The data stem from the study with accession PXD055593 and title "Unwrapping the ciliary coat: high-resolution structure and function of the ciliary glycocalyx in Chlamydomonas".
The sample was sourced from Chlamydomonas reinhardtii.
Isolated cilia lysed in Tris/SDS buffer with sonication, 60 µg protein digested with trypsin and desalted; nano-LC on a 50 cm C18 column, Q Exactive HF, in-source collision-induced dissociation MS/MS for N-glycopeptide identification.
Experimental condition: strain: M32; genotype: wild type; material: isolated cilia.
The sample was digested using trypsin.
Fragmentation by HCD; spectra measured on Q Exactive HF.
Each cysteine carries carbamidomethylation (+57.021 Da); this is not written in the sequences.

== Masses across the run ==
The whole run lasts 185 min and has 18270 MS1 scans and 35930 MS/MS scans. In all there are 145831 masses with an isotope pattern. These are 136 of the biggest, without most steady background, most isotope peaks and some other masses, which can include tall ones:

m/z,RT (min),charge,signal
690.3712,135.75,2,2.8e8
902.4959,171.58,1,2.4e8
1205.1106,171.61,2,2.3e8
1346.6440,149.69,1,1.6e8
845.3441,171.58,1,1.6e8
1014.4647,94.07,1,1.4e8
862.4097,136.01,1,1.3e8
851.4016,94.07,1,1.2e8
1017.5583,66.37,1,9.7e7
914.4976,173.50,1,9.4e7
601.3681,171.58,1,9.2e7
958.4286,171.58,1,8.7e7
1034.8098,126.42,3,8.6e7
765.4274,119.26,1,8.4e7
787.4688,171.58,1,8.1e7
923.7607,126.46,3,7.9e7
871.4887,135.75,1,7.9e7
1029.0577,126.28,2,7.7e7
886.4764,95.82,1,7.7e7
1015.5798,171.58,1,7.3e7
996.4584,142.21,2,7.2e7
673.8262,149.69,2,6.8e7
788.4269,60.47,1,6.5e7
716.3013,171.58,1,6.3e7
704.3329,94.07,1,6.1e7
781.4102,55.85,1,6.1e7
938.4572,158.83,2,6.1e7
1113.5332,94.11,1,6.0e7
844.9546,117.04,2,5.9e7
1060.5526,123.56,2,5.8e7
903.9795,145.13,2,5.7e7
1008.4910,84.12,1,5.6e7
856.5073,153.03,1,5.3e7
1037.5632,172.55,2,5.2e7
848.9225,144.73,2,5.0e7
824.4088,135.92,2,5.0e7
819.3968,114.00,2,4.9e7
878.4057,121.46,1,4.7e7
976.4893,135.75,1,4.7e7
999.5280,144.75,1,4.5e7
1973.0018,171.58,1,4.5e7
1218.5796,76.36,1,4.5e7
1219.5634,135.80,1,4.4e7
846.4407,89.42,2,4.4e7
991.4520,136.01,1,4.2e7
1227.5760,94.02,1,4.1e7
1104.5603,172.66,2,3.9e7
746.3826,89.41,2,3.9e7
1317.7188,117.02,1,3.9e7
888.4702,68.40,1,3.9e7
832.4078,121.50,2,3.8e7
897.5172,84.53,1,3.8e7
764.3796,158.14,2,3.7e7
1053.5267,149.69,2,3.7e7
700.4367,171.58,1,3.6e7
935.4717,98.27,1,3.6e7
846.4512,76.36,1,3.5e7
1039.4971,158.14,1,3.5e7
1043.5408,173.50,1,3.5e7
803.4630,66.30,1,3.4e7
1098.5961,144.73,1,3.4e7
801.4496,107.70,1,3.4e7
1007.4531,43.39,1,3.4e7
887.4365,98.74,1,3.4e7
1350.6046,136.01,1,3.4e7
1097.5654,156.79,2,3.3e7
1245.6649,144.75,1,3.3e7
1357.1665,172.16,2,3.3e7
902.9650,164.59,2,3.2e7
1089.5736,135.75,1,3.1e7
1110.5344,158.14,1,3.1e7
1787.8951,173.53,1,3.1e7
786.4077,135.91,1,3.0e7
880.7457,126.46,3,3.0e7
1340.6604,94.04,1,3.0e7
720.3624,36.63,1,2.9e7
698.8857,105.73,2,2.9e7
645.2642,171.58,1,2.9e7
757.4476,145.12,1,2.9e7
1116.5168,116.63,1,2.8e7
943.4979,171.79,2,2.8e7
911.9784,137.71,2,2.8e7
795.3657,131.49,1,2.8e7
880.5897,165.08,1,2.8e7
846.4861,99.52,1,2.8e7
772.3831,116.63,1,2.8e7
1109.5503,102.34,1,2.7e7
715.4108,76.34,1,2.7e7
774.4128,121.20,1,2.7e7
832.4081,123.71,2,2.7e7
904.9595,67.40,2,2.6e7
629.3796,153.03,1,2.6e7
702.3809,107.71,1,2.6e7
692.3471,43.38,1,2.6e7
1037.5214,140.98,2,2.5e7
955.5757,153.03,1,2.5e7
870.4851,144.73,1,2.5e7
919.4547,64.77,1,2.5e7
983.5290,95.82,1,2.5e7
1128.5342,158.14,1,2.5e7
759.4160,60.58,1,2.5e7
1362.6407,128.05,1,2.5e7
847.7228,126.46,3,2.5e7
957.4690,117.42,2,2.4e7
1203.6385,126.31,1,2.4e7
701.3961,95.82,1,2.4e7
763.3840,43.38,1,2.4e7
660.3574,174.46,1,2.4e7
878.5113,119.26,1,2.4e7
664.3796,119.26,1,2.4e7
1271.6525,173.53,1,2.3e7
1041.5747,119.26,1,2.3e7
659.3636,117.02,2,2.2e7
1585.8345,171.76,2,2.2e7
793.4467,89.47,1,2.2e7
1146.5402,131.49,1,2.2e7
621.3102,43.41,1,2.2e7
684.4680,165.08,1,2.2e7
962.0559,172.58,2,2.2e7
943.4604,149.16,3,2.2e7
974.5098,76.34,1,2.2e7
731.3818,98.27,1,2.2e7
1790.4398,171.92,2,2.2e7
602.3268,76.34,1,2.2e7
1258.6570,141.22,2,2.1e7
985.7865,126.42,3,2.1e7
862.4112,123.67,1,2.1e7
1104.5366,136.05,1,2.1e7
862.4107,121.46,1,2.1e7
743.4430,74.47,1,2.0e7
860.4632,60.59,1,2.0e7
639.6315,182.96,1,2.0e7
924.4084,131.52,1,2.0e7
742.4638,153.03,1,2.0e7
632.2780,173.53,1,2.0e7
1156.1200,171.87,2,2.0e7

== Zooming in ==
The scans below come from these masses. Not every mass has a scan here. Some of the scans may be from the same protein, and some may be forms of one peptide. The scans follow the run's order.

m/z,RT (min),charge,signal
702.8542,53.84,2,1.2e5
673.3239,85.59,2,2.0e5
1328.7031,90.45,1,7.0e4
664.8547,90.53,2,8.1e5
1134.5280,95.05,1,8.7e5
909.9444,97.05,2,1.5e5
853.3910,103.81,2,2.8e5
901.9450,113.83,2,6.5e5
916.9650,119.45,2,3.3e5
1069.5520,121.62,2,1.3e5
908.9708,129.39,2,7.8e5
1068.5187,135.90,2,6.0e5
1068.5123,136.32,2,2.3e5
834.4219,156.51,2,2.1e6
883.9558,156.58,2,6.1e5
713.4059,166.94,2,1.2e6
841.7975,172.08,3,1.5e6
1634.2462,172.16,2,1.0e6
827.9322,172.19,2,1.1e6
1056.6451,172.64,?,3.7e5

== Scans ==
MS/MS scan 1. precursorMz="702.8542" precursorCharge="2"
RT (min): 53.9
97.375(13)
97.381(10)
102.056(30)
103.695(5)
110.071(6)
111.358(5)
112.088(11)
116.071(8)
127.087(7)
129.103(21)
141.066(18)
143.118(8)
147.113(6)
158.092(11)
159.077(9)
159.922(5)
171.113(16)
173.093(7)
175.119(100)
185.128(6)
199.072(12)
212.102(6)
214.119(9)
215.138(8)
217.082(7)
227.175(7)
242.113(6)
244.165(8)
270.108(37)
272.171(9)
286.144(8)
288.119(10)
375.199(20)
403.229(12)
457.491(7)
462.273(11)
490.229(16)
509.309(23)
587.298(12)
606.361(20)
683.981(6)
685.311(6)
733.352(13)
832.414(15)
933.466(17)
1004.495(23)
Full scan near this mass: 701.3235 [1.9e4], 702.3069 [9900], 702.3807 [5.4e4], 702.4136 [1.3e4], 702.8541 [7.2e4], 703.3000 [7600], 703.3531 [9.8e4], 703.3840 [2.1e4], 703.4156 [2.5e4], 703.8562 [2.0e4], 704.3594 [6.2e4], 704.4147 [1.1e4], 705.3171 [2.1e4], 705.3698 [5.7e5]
Peptide matches: {"ASEIATVKDDAER": 0.99}
Matched peaks:
- 175.119: y1+ +R
- 375.199: y3+ +AE
- 490.229: y4+ +D
- 733.352: y6+ +KD
- 832.414: y7+ +V
- 933.466: y8+ +T
- 1004.495: y9+ +A
- 159.077: b2+ +AS
- 288.119: b3+ +E
- 158.092: y1-NH3+
- 141.066: b2-H2O+
- 270.108: b3-H2O+
- 173.093: internal-AT
- 185.128: internal-IA
- 199.072: internal-SE-H2O
- 217.082: internal-SE
- 102.056: imm E
- 112.088: imm R-NH3

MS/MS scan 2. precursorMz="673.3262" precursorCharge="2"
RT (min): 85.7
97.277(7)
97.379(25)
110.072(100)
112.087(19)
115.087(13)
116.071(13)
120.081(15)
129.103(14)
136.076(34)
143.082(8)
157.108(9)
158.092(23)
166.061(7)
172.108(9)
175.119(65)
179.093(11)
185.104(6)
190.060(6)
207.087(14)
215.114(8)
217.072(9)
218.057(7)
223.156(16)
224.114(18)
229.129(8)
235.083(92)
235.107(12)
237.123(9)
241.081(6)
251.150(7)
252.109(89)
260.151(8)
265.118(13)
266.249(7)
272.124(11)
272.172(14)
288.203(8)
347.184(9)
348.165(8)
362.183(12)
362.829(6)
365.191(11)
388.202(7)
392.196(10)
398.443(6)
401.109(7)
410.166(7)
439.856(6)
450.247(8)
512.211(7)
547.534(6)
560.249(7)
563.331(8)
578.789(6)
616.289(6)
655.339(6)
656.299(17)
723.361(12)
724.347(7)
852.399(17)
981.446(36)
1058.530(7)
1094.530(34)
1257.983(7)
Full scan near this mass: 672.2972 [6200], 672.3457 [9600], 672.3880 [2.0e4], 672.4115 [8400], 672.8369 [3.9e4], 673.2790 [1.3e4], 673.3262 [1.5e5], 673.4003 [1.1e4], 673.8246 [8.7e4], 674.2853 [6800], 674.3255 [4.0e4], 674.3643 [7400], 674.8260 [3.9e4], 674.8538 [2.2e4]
Peptide matches: {"NHLEECLAFGR": 0.99}
Matched peaks:
- 175.119: y1+ +R
- 450.247: y4+ +AFG
- 563.331: y5+ +L
- 723.361: y6+ +C
- 362.183: y6++
- 852.399: y7+ +E
- 981.446: y8+ +E
- 1094.530: y9+ +L
- 616.289: y10++ +H
- 252.109: b2+ +NH
- 365.191: b3+ +L
- 157.108: y1-H2O+
- 158.092: y1-NH3+
- 215.114: y2-NH3+
- 235.083: b2-NH3+
- 347.184: b3-H2O+
- 348.165: b3-NH3+
- 224.114: a2+
- 223.156: internal-HL-CO
- 251.150: internal-HL
- 110.072: imm H
- 112.087: imm R-NH3
- 120.081: imm F

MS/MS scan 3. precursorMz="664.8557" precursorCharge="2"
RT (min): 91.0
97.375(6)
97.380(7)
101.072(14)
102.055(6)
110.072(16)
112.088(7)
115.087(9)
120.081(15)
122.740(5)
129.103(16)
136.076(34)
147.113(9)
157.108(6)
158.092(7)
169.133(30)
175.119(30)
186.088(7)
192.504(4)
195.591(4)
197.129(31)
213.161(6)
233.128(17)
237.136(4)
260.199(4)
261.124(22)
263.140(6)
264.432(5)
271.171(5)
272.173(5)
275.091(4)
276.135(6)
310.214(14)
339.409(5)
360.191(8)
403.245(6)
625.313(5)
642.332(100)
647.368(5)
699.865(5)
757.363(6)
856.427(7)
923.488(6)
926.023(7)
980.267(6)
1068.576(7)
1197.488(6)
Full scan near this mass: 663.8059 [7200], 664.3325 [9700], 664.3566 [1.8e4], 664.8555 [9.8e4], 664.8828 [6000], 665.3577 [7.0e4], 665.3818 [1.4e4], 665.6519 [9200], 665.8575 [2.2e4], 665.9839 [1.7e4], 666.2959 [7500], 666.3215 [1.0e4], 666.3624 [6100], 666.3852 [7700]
Peptide matches: {"YPVLVDPQGQGR": 0.99}
Matched peaks:
- 175.119: y1+ +R
- 642.332: y6+
- 757.363: y7+ +D
- 856.427: y8+ +V
- 1068.576: y10+ +VL
- 261.124: b2+ +YP
- 360.191: b3+ +V
- 157.108: y1-H2O+
- 158.092: y1-NH3+
- 625.313: y6-NH3+
- 233.128: a2+
- 169.133: internal-PV-CO
- 186.088: internal-QG
- 197.129: internal-PV
- 213.161: internal-VL
- 310.214: internal-PVL
- 101.072: imm Q
- 112.088: imm R-NH3
- 136.076: imm Y

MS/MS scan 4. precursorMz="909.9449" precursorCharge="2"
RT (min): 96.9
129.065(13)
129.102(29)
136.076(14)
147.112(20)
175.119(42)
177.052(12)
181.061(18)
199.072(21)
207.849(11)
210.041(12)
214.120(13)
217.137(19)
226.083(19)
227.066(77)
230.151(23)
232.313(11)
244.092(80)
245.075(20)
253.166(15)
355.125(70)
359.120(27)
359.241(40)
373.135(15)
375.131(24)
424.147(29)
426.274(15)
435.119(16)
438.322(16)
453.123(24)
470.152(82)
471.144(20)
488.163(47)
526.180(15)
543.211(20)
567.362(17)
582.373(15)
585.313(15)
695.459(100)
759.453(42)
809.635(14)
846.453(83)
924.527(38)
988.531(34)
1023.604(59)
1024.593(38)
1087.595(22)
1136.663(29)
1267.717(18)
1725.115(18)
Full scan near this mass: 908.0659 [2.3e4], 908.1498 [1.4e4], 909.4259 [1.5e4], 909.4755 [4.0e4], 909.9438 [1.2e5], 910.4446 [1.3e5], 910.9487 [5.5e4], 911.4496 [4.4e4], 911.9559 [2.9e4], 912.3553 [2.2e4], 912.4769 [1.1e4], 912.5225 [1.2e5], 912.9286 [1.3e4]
Peptide matches: {"EDQDMIVNDIRPVM(ox)K": 0.99}
Matched peaks:
- 147.112: y1+ +K
- 759.453: y6+
- 988.531: y8+ +ND
- 1087.595: y9+ +V
- 245.075: b2+ +ED
- 373.135: b3+ +Q
- 488.163: b4+ +D
- 129.102: y1-H2O+
- 230.151: y2-CH4SO+
- 582.373: y5-CH4SO+
- 695.459: y6-CH4SO+
- 924.527: y8-CH4SO+
- 1267.717: y11-CH4SO+
- 227.066: b2-H2O+
- 355.125: b3-H2O+
- 470.152: b4-H2O+
- 471.144: b4-NH3+
- 359.120: internal-DQD
- 375.131: internal-QDM

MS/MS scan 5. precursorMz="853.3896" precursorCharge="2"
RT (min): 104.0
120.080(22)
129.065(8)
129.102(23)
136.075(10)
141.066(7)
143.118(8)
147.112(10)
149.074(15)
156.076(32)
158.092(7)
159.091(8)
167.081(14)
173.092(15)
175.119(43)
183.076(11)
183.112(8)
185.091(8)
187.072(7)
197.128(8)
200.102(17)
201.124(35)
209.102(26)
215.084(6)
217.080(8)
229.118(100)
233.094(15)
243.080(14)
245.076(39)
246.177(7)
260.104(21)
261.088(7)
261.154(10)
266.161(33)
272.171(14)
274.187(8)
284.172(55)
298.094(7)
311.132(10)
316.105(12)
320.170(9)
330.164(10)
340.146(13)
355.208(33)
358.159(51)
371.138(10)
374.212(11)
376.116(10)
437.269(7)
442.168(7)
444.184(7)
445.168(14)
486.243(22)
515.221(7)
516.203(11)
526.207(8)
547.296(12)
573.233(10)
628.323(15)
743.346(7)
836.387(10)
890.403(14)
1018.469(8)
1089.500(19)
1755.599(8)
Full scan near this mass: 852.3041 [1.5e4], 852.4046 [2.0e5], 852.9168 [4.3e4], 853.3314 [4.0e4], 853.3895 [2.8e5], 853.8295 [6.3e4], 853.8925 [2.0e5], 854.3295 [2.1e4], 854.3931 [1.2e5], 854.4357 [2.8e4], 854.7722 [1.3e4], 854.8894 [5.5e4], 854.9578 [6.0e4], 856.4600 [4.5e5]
Peptide matches: {"LDEMQAQFDAAMAHK": 0.99}
Matched peaks:
- 147.112: y1+ +K
- 284.172: y2+ +H
- 355.208: y3+ +A
- 486.243: y4+ +M
- 628.323: y6+ +AA
- 743.346: y7+ +D
- 890.403: y8+ +F
- 1018.469: y9+ +Q
- 1089.500: y10+ +A
- 229.118: b2+ +LD
- 358.159: b3+ +E
- 129.102: y1-H2O+
- 266.161: y2-H2O+
- 340.146: b3-H2O+
- 201.124: a2+
- 330.164: a3+
- 376.116: internal-DEM
- 120.080: imm F

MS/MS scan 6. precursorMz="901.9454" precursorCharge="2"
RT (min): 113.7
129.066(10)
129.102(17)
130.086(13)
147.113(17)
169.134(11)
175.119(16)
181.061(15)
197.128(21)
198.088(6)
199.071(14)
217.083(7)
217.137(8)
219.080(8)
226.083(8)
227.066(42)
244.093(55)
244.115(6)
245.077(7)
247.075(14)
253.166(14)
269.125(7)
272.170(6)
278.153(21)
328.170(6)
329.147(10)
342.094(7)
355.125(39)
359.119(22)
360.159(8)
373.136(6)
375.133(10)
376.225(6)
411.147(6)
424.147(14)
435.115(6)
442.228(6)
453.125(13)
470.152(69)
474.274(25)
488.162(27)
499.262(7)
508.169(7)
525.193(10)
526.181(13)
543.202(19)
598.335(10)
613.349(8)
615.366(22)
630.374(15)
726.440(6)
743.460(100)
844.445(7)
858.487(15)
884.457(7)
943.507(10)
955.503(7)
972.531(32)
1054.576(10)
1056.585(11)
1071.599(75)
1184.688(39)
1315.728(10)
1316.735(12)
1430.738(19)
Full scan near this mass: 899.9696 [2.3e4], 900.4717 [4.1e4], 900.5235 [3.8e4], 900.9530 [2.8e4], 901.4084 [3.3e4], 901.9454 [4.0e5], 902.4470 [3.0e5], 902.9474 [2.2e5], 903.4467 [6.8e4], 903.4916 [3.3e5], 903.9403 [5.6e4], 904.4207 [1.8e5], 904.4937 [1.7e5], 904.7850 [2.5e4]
Against scan 4, the neutral mass is about 16.00 Da lighter. Shared peaks include scan 4's b2+, b3+, b4+ and y1+. Shifted by that mass: that scan's y6+ to 743.460, y8+ to 972.531, y9+ to 1071.599.
Peptide matches: {"EDQDMIVNDIRPVMK": 0.99}
Matched peaks:
- 147.113: y1+ +K
- 278.153: y2+ +M
- 474.274: y4+ +PV
- 630.374: y5+ +R
- 743.460: y6+ +I
- 858.487: y7+ +D
- 972.531: y8+ +N
- 1071.599: y9+ +V
- 1184.688: y10+ +I
- 1315.728: y11+ +M
- 1430.738: y12+ +D
- 245.077: b2+ +ED
- 373.136: b3+ +Q
- 488.162: b4+ +D
- 129.102: y1-H2O+
- 130.086: y1-NH3+
- 613.349: y5-NH3+
- 726.440: y6-NH3+
- 955.503: y8-NH3+
- 1054.576: y9-NH3+
- 227.066: b2-H2O+
- 355.125: b3-H2O+
- 470.152: b4-H2O+
- 217.083: a2+
- 169.134: internal-PV-CO
- 197.128: internal-PV
- 219.080: internal-DM-CO
- 244.093: internal-DQ
- 247.075: internal-DM
- 328.170: internal-PVM
- 329.147: internal-VND
- 359.119: internal-DQD
- 360.159: internal-DMI
- 375.133: internal-QDM
- 442.228: internal-IVND
- 499.262: internal-NDIR
- 1316.735: y11+ isotope

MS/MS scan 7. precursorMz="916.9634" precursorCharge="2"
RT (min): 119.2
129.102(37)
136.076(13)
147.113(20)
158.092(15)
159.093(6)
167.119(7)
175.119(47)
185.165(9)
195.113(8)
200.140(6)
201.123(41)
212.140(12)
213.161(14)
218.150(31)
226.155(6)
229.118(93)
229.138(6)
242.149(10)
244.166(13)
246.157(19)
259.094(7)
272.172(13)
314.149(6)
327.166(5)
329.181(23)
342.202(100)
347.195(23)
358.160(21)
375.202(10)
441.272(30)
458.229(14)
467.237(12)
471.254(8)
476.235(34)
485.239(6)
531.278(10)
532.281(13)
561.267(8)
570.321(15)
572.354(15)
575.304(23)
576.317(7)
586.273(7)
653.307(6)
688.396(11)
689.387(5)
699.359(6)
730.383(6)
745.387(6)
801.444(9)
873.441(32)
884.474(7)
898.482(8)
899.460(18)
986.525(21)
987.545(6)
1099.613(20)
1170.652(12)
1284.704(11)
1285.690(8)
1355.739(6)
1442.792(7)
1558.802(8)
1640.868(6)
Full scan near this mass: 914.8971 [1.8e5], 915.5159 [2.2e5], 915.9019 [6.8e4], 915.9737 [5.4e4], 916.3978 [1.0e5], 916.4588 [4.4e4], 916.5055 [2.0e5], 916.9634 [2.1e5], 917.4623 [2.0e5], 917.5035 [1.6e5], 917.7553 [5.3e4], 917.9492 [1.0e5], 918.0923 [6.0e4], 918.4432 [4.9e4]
Peptide matches: {"KM(ox)DSANALIGALAGEEAR": 0.99}
Matched peaks:
- 175.119: y1+ +R
- 246.157: y2+ +A
- 375.202: y3+ +E
- 561.267: y5+ +GE
- 745.387: y7+ +LA
- 873.441: y9+ +GA
- 986.525: y10+ +I
- 1099.613: y11+ +L
- 1170.652: y12+ +A
- 1284.704: y13+ +N
- 1355.739: y14+ +A
- 158.092: y1-NH3+
- 212.140: b2-CH4SO+
- 327.166: b3-CH4SO+
- 485.239: b5-CH4SO+

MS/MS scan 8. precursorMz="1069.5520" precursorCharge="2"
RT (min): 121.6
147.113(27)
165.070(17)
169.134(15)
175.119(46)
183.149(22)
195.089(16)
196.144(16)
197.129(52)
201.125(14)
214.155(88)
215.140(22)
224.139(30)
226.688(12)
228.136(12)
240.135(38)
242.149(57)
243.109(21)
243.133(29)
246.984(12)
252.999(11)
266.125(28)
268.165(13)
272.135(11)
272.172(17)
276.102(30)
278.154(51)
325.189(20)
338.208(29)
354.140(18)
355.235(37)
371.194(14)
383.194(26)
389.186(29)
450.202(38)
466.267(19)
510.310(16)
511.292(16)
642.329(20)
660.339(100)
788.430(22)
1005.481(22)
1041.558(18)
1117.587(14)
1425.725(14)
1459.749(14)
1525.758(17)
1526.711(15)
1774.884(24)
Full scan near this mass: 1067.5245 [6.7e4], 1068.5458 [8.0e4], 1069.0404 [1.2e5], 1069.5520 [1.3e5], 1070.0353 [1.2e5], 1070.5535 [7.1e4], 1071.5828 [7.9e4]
Peptide matches: {"QLLEQGGMYSLEKPIGDMK selected as M+1": 0.98}
Matched peaks:
- 147.113: y1+ +K
- 278.154: y2+ +M
- 450.202: y4+ +GD
- 660.339: y6+ +PI
- 788.430: y7+ +K
- 1117.587: y10+ +SLE
- 1525.758: y14+
- 242.149: b2+ +QL
- 355.235: b3+ +L
- 642.329: y6-H2O+
- 224.139: b2-H2O+
- 338.208: b3-NH3+
- 466.267: b4-H2O+
- 214.155: a2+
- 201.125: internal-SL
- 215.140: internal-LE-CO
- 243.109: internal-QGG
- 243.133: internal-LE
- 268.165: internal-PIG
- 371.194: internal-LEQ
- 383.194: internal-PIGD

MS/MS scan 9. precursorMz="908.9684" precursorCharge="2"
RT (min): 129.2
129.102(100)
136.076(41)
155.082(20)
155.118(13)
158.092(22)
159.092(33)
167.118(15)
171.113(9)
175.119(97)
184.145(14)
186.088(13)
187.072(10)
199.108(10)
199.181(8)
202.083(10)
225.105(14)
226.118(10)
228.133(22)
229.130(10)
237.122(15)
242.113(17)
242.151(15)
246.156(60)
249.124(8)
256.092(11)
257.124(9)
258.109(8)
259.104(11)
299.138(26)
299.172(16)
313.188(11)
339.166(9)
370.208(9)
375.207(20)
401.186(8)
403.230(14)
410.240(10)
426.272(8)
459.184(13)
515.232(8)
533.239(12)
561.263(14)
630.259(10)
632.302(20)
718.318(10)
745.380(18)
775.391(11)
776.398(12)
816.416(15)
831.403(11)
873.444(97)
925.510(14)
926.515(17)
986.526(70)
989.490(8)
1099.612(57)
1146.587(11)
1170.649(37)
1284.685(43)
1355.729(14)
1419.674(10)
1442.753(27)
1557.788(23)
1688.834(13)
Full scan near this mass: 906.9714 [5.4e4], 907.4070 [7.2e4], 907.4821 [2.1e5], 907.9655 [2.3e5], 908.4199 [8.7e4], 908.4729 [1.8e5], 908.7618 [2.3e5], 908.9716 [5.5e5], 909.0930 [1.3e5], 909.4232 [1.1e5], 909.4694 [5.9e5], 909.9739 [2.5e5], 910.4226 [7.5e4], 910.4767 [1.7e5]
Against scan 7, the neutral mass is about 15.99 Da lighter. Recurring here: that scan's y5+, y7+, y9+, y10+, y11+, y12+, y13+ and y14+.
Peptide matches: {"KMDSANALIGALAGEEAR": 0.99}
Matched peaks:
- 175.119: y1+ +R
- 246.156: y2+ +A
- 561.263: y5+ +GEE
- 632.302: y6+ +A
- 745.380: y7+ +L
- 816.416: y8+ +A
- 873.444: y9+ +G
- 986.526: y10+ +I
- 1099.612: y11+ +L
- 1170.649: y12+ +A
- 1284.685: y13+ +N
- 1355.729: y14+ +A
- 1557.788: y16+ +DS
- 1688.834: y17+ +M
- 533.239: b5+
- 718.318: b7+ +NA
- 831.403: b8+ +L
- 158.092: y1-NH3+
- 229.130: y2-NH3+
- 515.232: b5-H2O+
- 630.259: b6-NH3+
- 171.113: internal-IG
- 186.088: internal-AN
- 187.072: internal-GE
- 242.151: internal-IGA
- 257.124: internal-ANA
- 258.109: internal-AGE
- 299.172: internal-NAL
- 313.188: internal-GALA
- 370.208: internal-ANAL

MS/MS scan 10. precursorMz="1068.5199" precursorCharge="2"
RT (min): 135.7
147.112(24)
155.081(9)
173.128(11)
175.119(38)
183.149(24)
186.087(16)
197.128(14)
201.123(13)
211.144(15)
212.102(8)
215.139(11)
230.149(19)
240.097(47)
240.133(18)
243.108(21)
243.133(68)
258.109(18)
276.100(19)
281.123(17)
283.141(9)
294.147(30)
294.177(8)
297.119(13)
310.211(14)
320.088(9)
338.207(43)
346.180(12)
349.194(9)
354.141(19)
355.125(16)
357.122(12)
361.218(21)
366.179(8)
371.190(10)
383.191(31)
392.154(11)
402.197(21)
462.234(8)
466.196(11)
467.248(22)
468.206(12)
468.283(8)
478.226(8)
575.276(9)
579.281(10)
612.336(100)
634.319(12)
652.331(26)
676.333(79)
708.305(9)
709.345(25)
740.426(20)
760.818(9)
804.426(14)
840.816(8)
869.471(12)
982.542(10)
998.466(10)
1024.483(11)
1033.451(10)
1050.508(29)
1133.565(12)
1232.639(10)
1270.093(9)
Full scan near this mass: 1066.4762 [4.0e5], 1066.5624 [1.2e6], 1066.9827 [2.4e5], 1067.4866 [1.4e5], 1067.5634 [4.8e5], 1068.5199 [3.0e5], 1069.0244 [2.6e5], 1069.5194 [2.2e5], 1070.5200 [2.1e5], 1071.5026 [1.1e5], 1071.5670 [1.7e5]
Peptide matches: {"(pyro)-QLLEQGGMYSLEKPIGDM(ox)K": 0.99}
Matched peaks:
- 147.112: y1+ +K
- 294.147: y2+ +M(ox)
- 466.196: y4+ +GD
- 579.281: y5+ +I
- 676.333: y6+ +P
- 804.426: y7+ +K
- 1133.565: y10+ +SLE
- 338.207: b3+ +(pyro)-QLL
- 467.248: b4+ +E
- 652.331: b6+ +QG
- 709.345: b7+ +G
- 230.149: y2-CH4SO+
- 392.154: y3-NH3+
- 402.197: y4-CH4SO+
- 612.336: y6-CH4SO+
- 740.426: y7-CH4SO+
- 869.471: y8-CH4SO+
- 634.319: b6-H2O+
- 197.128: a2+
- 310.211: a3+
- 243.108: internal-QGG
- 320.088: internal-GDM(ox)
- 371.190: internal-LEQ
- 383.191: internal-PIGD
- 468.283: internal-LEKP

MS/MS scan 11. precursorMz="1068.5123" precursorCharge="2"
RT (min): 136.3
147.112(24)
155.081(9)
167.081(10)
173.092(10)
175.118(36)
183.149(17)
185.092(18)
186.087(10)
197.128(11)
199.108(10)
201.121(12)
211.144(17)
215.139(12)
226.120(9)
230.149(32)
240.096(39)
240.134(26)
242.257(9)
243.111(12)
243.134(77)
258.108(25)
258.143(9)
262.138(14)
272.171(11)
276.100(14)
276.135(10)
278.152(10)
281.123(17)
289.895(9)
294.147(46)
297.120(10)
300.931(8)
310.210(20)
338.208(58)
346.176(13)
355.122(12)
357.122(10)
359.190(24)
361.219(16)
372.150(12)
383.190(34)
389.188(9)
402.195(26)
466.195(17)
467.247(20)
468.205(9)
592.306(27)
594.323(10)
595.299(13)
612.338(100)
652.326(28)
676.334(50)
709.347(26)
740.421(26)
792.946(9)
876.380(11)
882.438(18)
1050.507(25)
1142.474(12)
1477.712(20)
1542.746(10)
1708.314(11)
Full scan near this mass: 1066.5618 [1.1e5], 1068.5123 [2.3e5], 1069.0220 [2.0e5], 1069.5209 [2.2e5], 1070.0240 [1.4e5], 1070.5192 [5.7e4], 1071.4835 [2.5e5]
The same precursor as scan 10. The peaks in common include that scan's b3+, b4+, b6+, b7+, y1+, y2+, y4+ and y6+.
Peptide matches: {"(pyro)-QLLEQGGMYSLEKPIGDM(ox)K": 0.90}
Matched peaks:
- 147.112: y1+ +K
- 294.147: y2+ +M(ox)
- 466.195: y4+ +GD
- 676.334: y6+ +PI
- 338.208: b3+ +(pyro)-QLL
- 467.247: b4+ +E
- 595.299: b5+ +Q
- 652.326: b6+ +G
- 709.347: b7+ +G
- 230.149: y2-CH4SO+
- 276.135: y2-H2O+
- 402.195: y4-CH4SO+
- 740.421: y7-CH4SO+
- 197.128: a2+
- 310.210: a3+
- 372.150: internal-EQGG
- 383.190: internal-PIGD

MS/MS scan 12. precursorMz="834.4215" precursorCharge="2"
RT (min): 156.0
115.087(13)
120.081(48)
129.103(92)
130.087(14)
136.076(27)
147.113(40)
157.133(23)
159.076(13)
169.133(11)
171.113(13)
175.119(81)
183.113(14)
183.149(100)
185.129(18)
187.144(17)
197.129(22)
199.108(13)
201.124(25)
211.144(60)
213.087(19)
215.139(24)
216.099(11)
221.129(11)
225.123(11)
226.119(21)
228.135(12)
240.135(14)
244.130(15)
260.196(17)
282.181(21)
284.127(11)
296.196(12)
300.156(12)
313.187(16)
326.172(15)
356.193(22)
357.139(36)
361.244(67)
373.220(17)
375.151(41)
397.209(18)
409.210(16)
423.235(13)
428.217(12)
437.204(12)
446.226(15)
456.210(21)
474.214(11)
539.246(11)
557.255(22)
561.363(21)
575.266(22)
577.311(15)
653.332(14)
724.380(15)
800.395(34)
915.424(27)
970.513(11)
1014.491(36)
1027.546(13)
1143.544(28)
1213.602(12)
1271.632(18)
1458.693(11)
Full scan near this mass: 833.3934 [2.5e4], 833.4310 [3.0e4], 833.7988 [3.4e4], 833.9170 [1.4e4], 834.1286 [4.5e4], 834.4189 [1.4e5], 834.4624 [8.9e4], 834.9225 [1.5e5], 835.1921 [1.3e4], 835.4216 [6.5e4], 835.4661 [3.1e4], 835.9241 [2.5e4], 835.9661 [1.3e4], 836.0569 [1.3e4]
Peptide matches: {"PLADKEVDFTETFR": 0.99}
Matched peaks:
- 175.119: y1+ +R
- 423.235: y3+ +TF
- 653.332: y5+ +TE
- 800.395: y6+ +F
- 915.424: y7+ +D
- 1014.491: y8+ +V
- 1143.544: y9+ +E
- 1271.632: y10+ +K
- 211.144: b2+ +PL
- 282.181: b3+ +A
- 397.209: b4+ +D
- 183.149: a2+
- 300.156: internal-LAD
- 120.081: imm F

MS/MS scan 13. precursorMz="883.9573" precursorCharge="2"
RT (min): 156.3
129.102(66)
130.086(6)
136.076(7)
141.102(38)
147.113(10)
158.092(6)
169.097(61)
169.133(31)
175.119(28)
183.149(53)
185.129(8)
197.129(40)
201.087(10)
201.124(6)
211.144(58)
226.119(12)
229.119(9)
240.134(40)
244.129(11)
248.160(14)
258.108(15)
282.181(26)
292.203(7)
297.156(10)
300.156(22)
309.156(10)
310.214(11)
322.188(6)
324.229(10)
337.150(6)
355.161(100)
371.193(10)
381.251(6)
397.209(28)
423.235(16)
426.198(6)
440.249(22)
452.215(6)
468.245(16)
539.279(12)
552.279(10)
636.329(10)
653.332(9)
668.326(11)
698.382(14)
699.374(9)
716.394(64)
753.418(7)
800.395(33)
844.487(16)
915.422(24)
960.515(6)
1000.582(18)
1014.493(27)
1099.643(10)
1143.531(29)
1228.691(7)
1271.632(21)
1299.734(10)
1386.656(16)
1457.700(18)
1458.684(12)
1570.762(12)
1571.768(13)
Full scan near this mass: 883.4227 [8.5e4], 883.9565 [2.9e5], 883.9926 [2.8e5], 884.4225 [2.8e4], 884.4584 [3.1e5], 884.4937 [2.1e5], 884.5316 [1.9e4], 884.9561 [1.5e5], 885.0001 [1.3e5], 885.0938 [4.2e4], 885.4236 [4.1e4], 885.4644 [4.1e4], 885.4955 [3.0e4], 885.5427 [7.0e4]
Compared with scan 12, this peptide measures about 99.07 Da heavier. The peaks in common include that scan's y1+, y3+, y5+, y6+, y7+, y8+, y9+ and y10+. Shifted by that mass: scan 12's b2+ to 310.214 (b3+ here), b3+ to 381.251 (b4+ here).
Peptide matches: {"VPLADKEVDFTETFR": 0.99}
Matched peaks:
- 175.119: y1+ +R
- 322.188: y2+ +F
- 423.235: y3+ +T
- 552.279: y4+ +E
- 653.332: y5+ +T
- 800.395: y6+ +F
- 915.422: y7+ +D
- 1014.493: y8+ +V
- 1143.531: y9+ +E
- 1271.632: y10+ +K
- 1386.656: y11+ +D
- 1457.700: y12+ +A
- 1570.762: y13+ +L
- 197.129: b2+ +VP
- 310.214: b3+ +L
- 381.251: b4+ +A
- 753.418: b7+ +DKE
- 158.092: y1-NH3+
- 292.203: b3-H2O+
- 169.133: a2+
- 282.181: internal-PLA
- 300.156: internal-LAD
- 397.209: internal-PLAD
- 1571.768: y13+ isotope

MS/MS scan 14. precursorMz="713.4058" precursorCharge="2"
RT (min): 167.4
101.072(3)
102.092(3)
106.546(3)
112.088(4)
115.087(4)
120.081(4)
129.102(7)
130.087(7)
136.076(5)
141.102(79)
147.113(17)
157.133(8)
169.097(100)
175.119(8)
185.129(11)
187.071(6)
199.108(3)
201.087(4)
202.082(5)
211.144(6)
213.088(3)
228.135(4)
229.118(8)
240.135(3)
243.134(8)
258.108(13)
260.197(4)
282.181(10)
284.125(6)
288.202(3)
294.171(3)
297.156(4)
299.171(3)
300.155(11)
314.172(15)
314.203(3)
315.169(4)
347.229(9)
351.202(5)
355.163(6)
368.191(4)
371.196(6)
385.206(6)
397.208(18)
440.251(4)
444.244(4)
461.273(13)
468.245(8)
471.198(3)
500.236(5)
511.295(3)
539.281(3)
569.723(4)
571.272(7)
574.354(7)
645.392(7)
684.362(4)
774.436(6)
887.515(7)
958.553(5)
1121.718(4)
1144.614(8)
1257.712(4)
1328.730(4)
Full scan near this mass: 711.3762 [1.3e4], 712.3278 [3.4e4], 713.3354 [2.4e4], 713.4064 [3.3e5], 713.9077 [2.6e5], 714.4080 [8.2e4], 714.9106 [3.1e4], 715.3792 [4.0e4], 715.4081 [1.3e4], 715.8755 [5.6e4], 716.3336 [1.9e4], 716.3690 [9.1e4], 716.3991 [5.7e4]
Peptide matches: {"PALDAALEALNSIK": 0.99}
Matched peaks:
- 147.113: y1+ +K
- 260.197: y2+ +I
- 347.229: y3+ +S
- 461.273: y4+ +N
- 574.354: y5+ +L
- 645.392: y6+ +A
- 774.436: y7+ +E
- 887.515: y8+ +L
- 958.553: y9+ +A
- 1144.614: y11+ +DA
- 1257.712: y12+ +L
- 1328.730: y13+ +A
- 169.097: b2+ +PA
- 282.181: b3+ +L
- 397.208: b4+ +D
- 468.245: b5+ +A
- 539.281: b6+ +A
- 129.102: y1-H2O+
- 130.087: y1-NH3+
- 444.244: y4-NH3+
- 141.102: a2+
- 440.251: a5+
- 157.133: internal-AL-CO
- 185.129: internal-AL
- 187.071: internal-DA
- 201.087: internal-EA
- 202.082: internal-NS
- 228.135: internal-LN
- 229.118: internal-LD
- 243.134: internal-LE
- 258.108: internal-DAA
- 299.171: internal-ALN
- 300.155: internal-ALD
- 314.172: internal-ALE
- 385.206: internal-AALE

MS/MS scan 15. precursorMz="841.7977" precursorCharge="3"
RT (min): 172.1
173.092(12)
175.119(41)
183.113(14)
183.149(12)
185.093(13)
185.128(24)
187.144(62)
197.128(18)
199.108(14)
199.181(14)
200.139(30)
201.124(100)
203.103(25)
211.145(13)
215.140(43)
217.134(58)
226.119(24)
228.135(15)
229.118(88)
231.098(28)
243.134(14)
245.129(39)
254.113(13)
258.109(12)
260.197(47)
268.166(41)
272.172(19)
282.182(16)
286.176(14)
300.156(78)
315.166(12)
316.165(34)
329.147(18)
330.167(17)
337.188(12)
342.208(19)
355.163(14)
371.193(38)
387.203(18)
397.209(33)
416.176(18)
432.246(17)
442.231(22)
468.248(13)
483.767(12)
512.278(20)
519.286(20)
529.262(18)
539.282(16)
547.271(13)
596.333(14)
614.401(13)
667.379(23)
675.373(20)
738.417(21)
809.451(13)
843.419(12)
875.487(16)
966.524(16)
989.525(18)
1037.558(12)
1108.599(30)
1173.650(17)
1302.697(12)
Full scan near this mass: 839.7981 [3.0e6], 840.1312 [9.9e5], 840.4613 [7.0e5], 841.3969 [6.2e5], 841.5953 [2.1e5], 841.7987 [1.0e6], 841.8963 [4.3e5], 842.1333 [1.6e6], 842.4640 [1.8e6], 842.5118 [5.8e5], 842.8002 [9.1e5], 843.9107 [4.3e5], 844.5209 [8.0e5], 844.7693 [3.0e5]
Peptide matches: {"DLAAAKPALDAALEALNSIKDGDIK": 0.99}
Matched peaks:
- 260.197: y2+ +IK
- 432.246: y4+ +GD
- 547.271: y5+ +D
- 675.373: y6+ +K
- 875.487: y8+ +SI
- 989.525: y9+ +N
- 1173.650: y11+ +AL
- 1302.697: y12+ +E
- 229.118: b2+ +DL
- 300.156: b3+ +A
- 371.193: b4+ +A
- 442.231: b5+ +A
- 667.379: b7+ +KP
- 738.417: b8+ +A
- 966.524: b10+ +LD
- 483.767: b10++
- 1037.558: b11+ +A
- 519.286: b11++
- 1108.599: b12+ +A
- 529.262: y5-H2O+
- 201.124: a2+
- 185.128: internal-LA
- 200.139: internal-AK
- 215.140: internal-LE-CO
- 228.135: internal-LN
- 243.134: internal-LE
- 258.109: internal-DAA
- 282.182: internal-PAL
- 315.166: internal-LNS
- 397.209: internal-PALD
- 416.176: internal-KDGD
- 468.248: internal-PALDA
- 539.282: internal-PALDAA

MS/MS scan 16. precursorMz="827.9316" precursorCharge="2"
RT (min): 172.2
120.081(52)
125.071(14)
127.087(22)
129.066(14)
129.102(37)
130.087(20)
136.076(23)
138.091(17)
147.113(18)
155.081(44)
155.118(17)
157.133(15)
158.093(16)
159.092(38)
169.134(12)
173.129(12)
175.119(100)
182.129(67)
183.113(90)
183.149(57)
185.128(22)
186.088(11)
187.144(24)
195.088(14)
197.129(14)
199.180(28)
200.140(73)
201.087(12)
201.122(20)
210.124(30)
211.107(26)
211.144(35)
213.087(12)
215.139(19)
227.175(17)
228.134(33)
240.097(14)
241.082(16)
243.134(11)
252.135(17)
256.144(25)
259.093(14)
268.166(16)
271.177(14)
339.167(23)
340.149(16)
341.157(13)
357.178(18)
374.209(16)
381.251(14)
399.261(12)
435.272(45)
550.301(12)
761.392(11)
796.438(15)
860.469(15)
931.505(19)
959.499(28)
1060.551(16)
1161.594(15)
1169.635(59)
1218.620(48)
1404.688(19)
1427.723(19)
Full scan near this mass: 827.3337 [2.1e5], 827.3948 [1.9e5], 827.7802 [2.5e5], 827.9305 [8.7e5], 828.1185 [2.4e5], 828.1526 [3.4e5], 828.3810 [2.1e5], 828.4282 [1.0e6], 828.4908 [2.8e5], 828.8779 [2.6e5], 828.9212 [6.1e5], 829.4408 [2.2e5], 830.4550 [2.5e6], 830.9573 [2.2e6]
Peptide matches: {"QVEEPIYFVDFLR": 0.99}
Matched peaks:
- 175.119: y1+ +R
- 435.272: y3+ +FL
- 550.301: y4+ +D
- 796.438: y6+ +FV
- 959.499: y7+ +Y
- 1169.635: y9+ +PI
- 1427.723: y11+ +EE
- 228.134: b2+ +QV
- 357.178: b3+ +E
- 158.093: y1-NH3+
- 271.177: y2-NH3+
- 210.124: b2-H2O+
- 211.107: b2-NH3+
- 339.167: b3-H2O+
- 340.149: b3-NH3+
- 200.140: a2+
- 374.209: internal-PIY
- 120.081: imm F
- 136.076: imm Y

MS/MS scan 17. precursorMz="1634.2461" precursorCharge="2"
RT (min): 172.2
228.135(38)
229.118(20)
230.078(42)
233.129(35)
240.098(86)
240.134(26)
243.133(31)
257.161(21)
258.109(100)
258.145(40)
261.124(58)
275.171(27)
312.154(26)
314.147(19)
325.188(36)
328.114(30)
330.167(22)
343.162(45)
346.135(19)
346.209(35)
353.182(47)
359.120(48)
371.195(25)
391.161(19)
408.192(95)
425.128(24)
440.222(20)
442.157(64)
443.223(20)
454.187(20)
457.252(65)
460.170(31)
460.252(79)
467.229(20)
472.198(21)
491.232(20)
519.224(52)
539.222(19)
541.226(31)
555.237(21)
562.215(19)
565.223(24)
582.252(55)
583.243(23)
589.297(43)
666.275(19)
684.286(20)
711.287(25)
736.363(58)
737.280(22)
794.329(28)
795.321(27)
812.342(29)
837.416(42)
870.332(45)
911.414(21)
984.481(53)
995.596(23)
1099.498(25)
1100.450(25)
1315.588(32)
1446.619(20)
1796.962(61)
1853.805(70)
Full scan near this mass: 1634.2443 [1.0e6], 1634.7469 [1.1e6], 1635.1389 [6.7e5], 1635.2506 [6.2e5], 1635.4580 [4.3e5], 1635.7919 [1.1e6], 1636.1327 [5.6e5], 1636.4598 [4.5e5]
Peptide matches: {"EQINDETVELLEPYFMSEDFTFENAQK selected as M+1": 0.99}
Matched peaks:
- 275.171: y2+ +QK
- 346.209: y3+ +A
- 460.252: y4+ +N
- 589.297: y5+ +E
- 736.363: y6+ +F
- 837.416: y7+ +T
- 984.481: y8+ +F
- 1099.498: y9+ +D
- 1315.588: y11+ +SE
- 1446.619: y12+ +M
- 1853.805: y15+ +PYF
- 258.109: b2+ +EQ
- 371.195: b3+ +I
- 257.161: y2-H2O+
- 258.145: y2-NH3+
- 443.223: y4-NH3+
- 240.098: b2-H2O+
- 353.182: b3-H2O+
- 467.229: b4-H2O+
- 582.252: b5-H2O+
- 583.243: b5-NH3+
- 711.287: b6-H2O+
- 812.342: b7-H2O+
- 911.414: b8-H2O+
- 228.135: internal-IN
- 229.118: internal-VE
- 230.078: internal-ND
- 233.129: internal-PY-CO
- 243.133: internal-EL
- 261.124: internal-PY
- 312.154: internal-ETV-H2O
- 314.147: internal-NAQ
- 330.167: internal-ETV
- 343.162: internal-IND
- 359.120: internal-NDE
- 391.161: internal-FEN
- 408.192: internal-PYF
- 460.170: internal-NDET

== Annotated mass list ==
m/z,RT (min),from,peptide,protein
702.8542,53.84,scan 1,ASEIATVKDDAER,ODA2
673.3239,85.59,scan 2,NHLEECLAFGR,ODA2
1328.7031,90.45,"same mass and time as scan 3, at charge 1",YPVLVDPQGQGR,ODA2
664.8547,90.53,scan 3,YPVLVDPQGQGR,ODA2
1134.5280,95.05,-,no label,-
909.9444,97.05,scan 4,EDQDMIVNDIRPVM(ox)K,ODA2
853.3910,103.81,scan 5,LDEMQAQFDAAMAHK,ODA2
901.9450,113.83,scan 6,EDQDMIVNDIRPVMK,ODA2
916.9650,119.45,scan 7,KM(ox)DSANALIGALAGEEAR,ODA2
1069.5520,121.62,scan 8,QLLEQGGMYSLEKPIGDMK selected as M+1,ODA2
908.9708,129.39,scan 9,KMDSANALIGALAGEEAR,ODA2
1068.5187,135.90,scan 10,(pyro)-QLLEQGGMYSLEKPIGDM(ox)K,ODA2
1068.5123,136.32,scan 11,(pyro)-QLLEQGGMYSLEKPIGDM(ox)K,ODA2
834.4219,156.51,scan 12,PLADKEVDFTETFR,ODA2
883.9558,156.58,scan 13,VPLADKEVDFTETFR,ODA2
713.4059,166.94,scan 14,PALDAALEALNSIK,ODA2
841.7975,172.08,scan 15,DLAAAKPALDAALEALNSIKDGDIK,ODA2
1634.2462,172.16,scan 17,EQINDETVELLEPYFMSEDFTFENAQK selected as M+1,ODA2
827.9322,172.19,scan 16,QVEEPIYFVDFLR,ODA2
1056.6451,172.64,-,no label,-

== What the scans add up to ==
- Scans 1, 2, 3, 4, 5, 6, 7, 8, 9, 10, 11, 12, 13, 14, 15, 16 and 17: 13 peptides of Dynein gamma chain, flagellar outer arm (ODA2, Q39575). These scans cover residues 2513-2531, 2712-2724, 2886-2900, 3112-3149, 3216-3242, 3302-3316, 3329-3346, 3445-3456, 3480-3490 and 3522-3536 of its 4485 residues.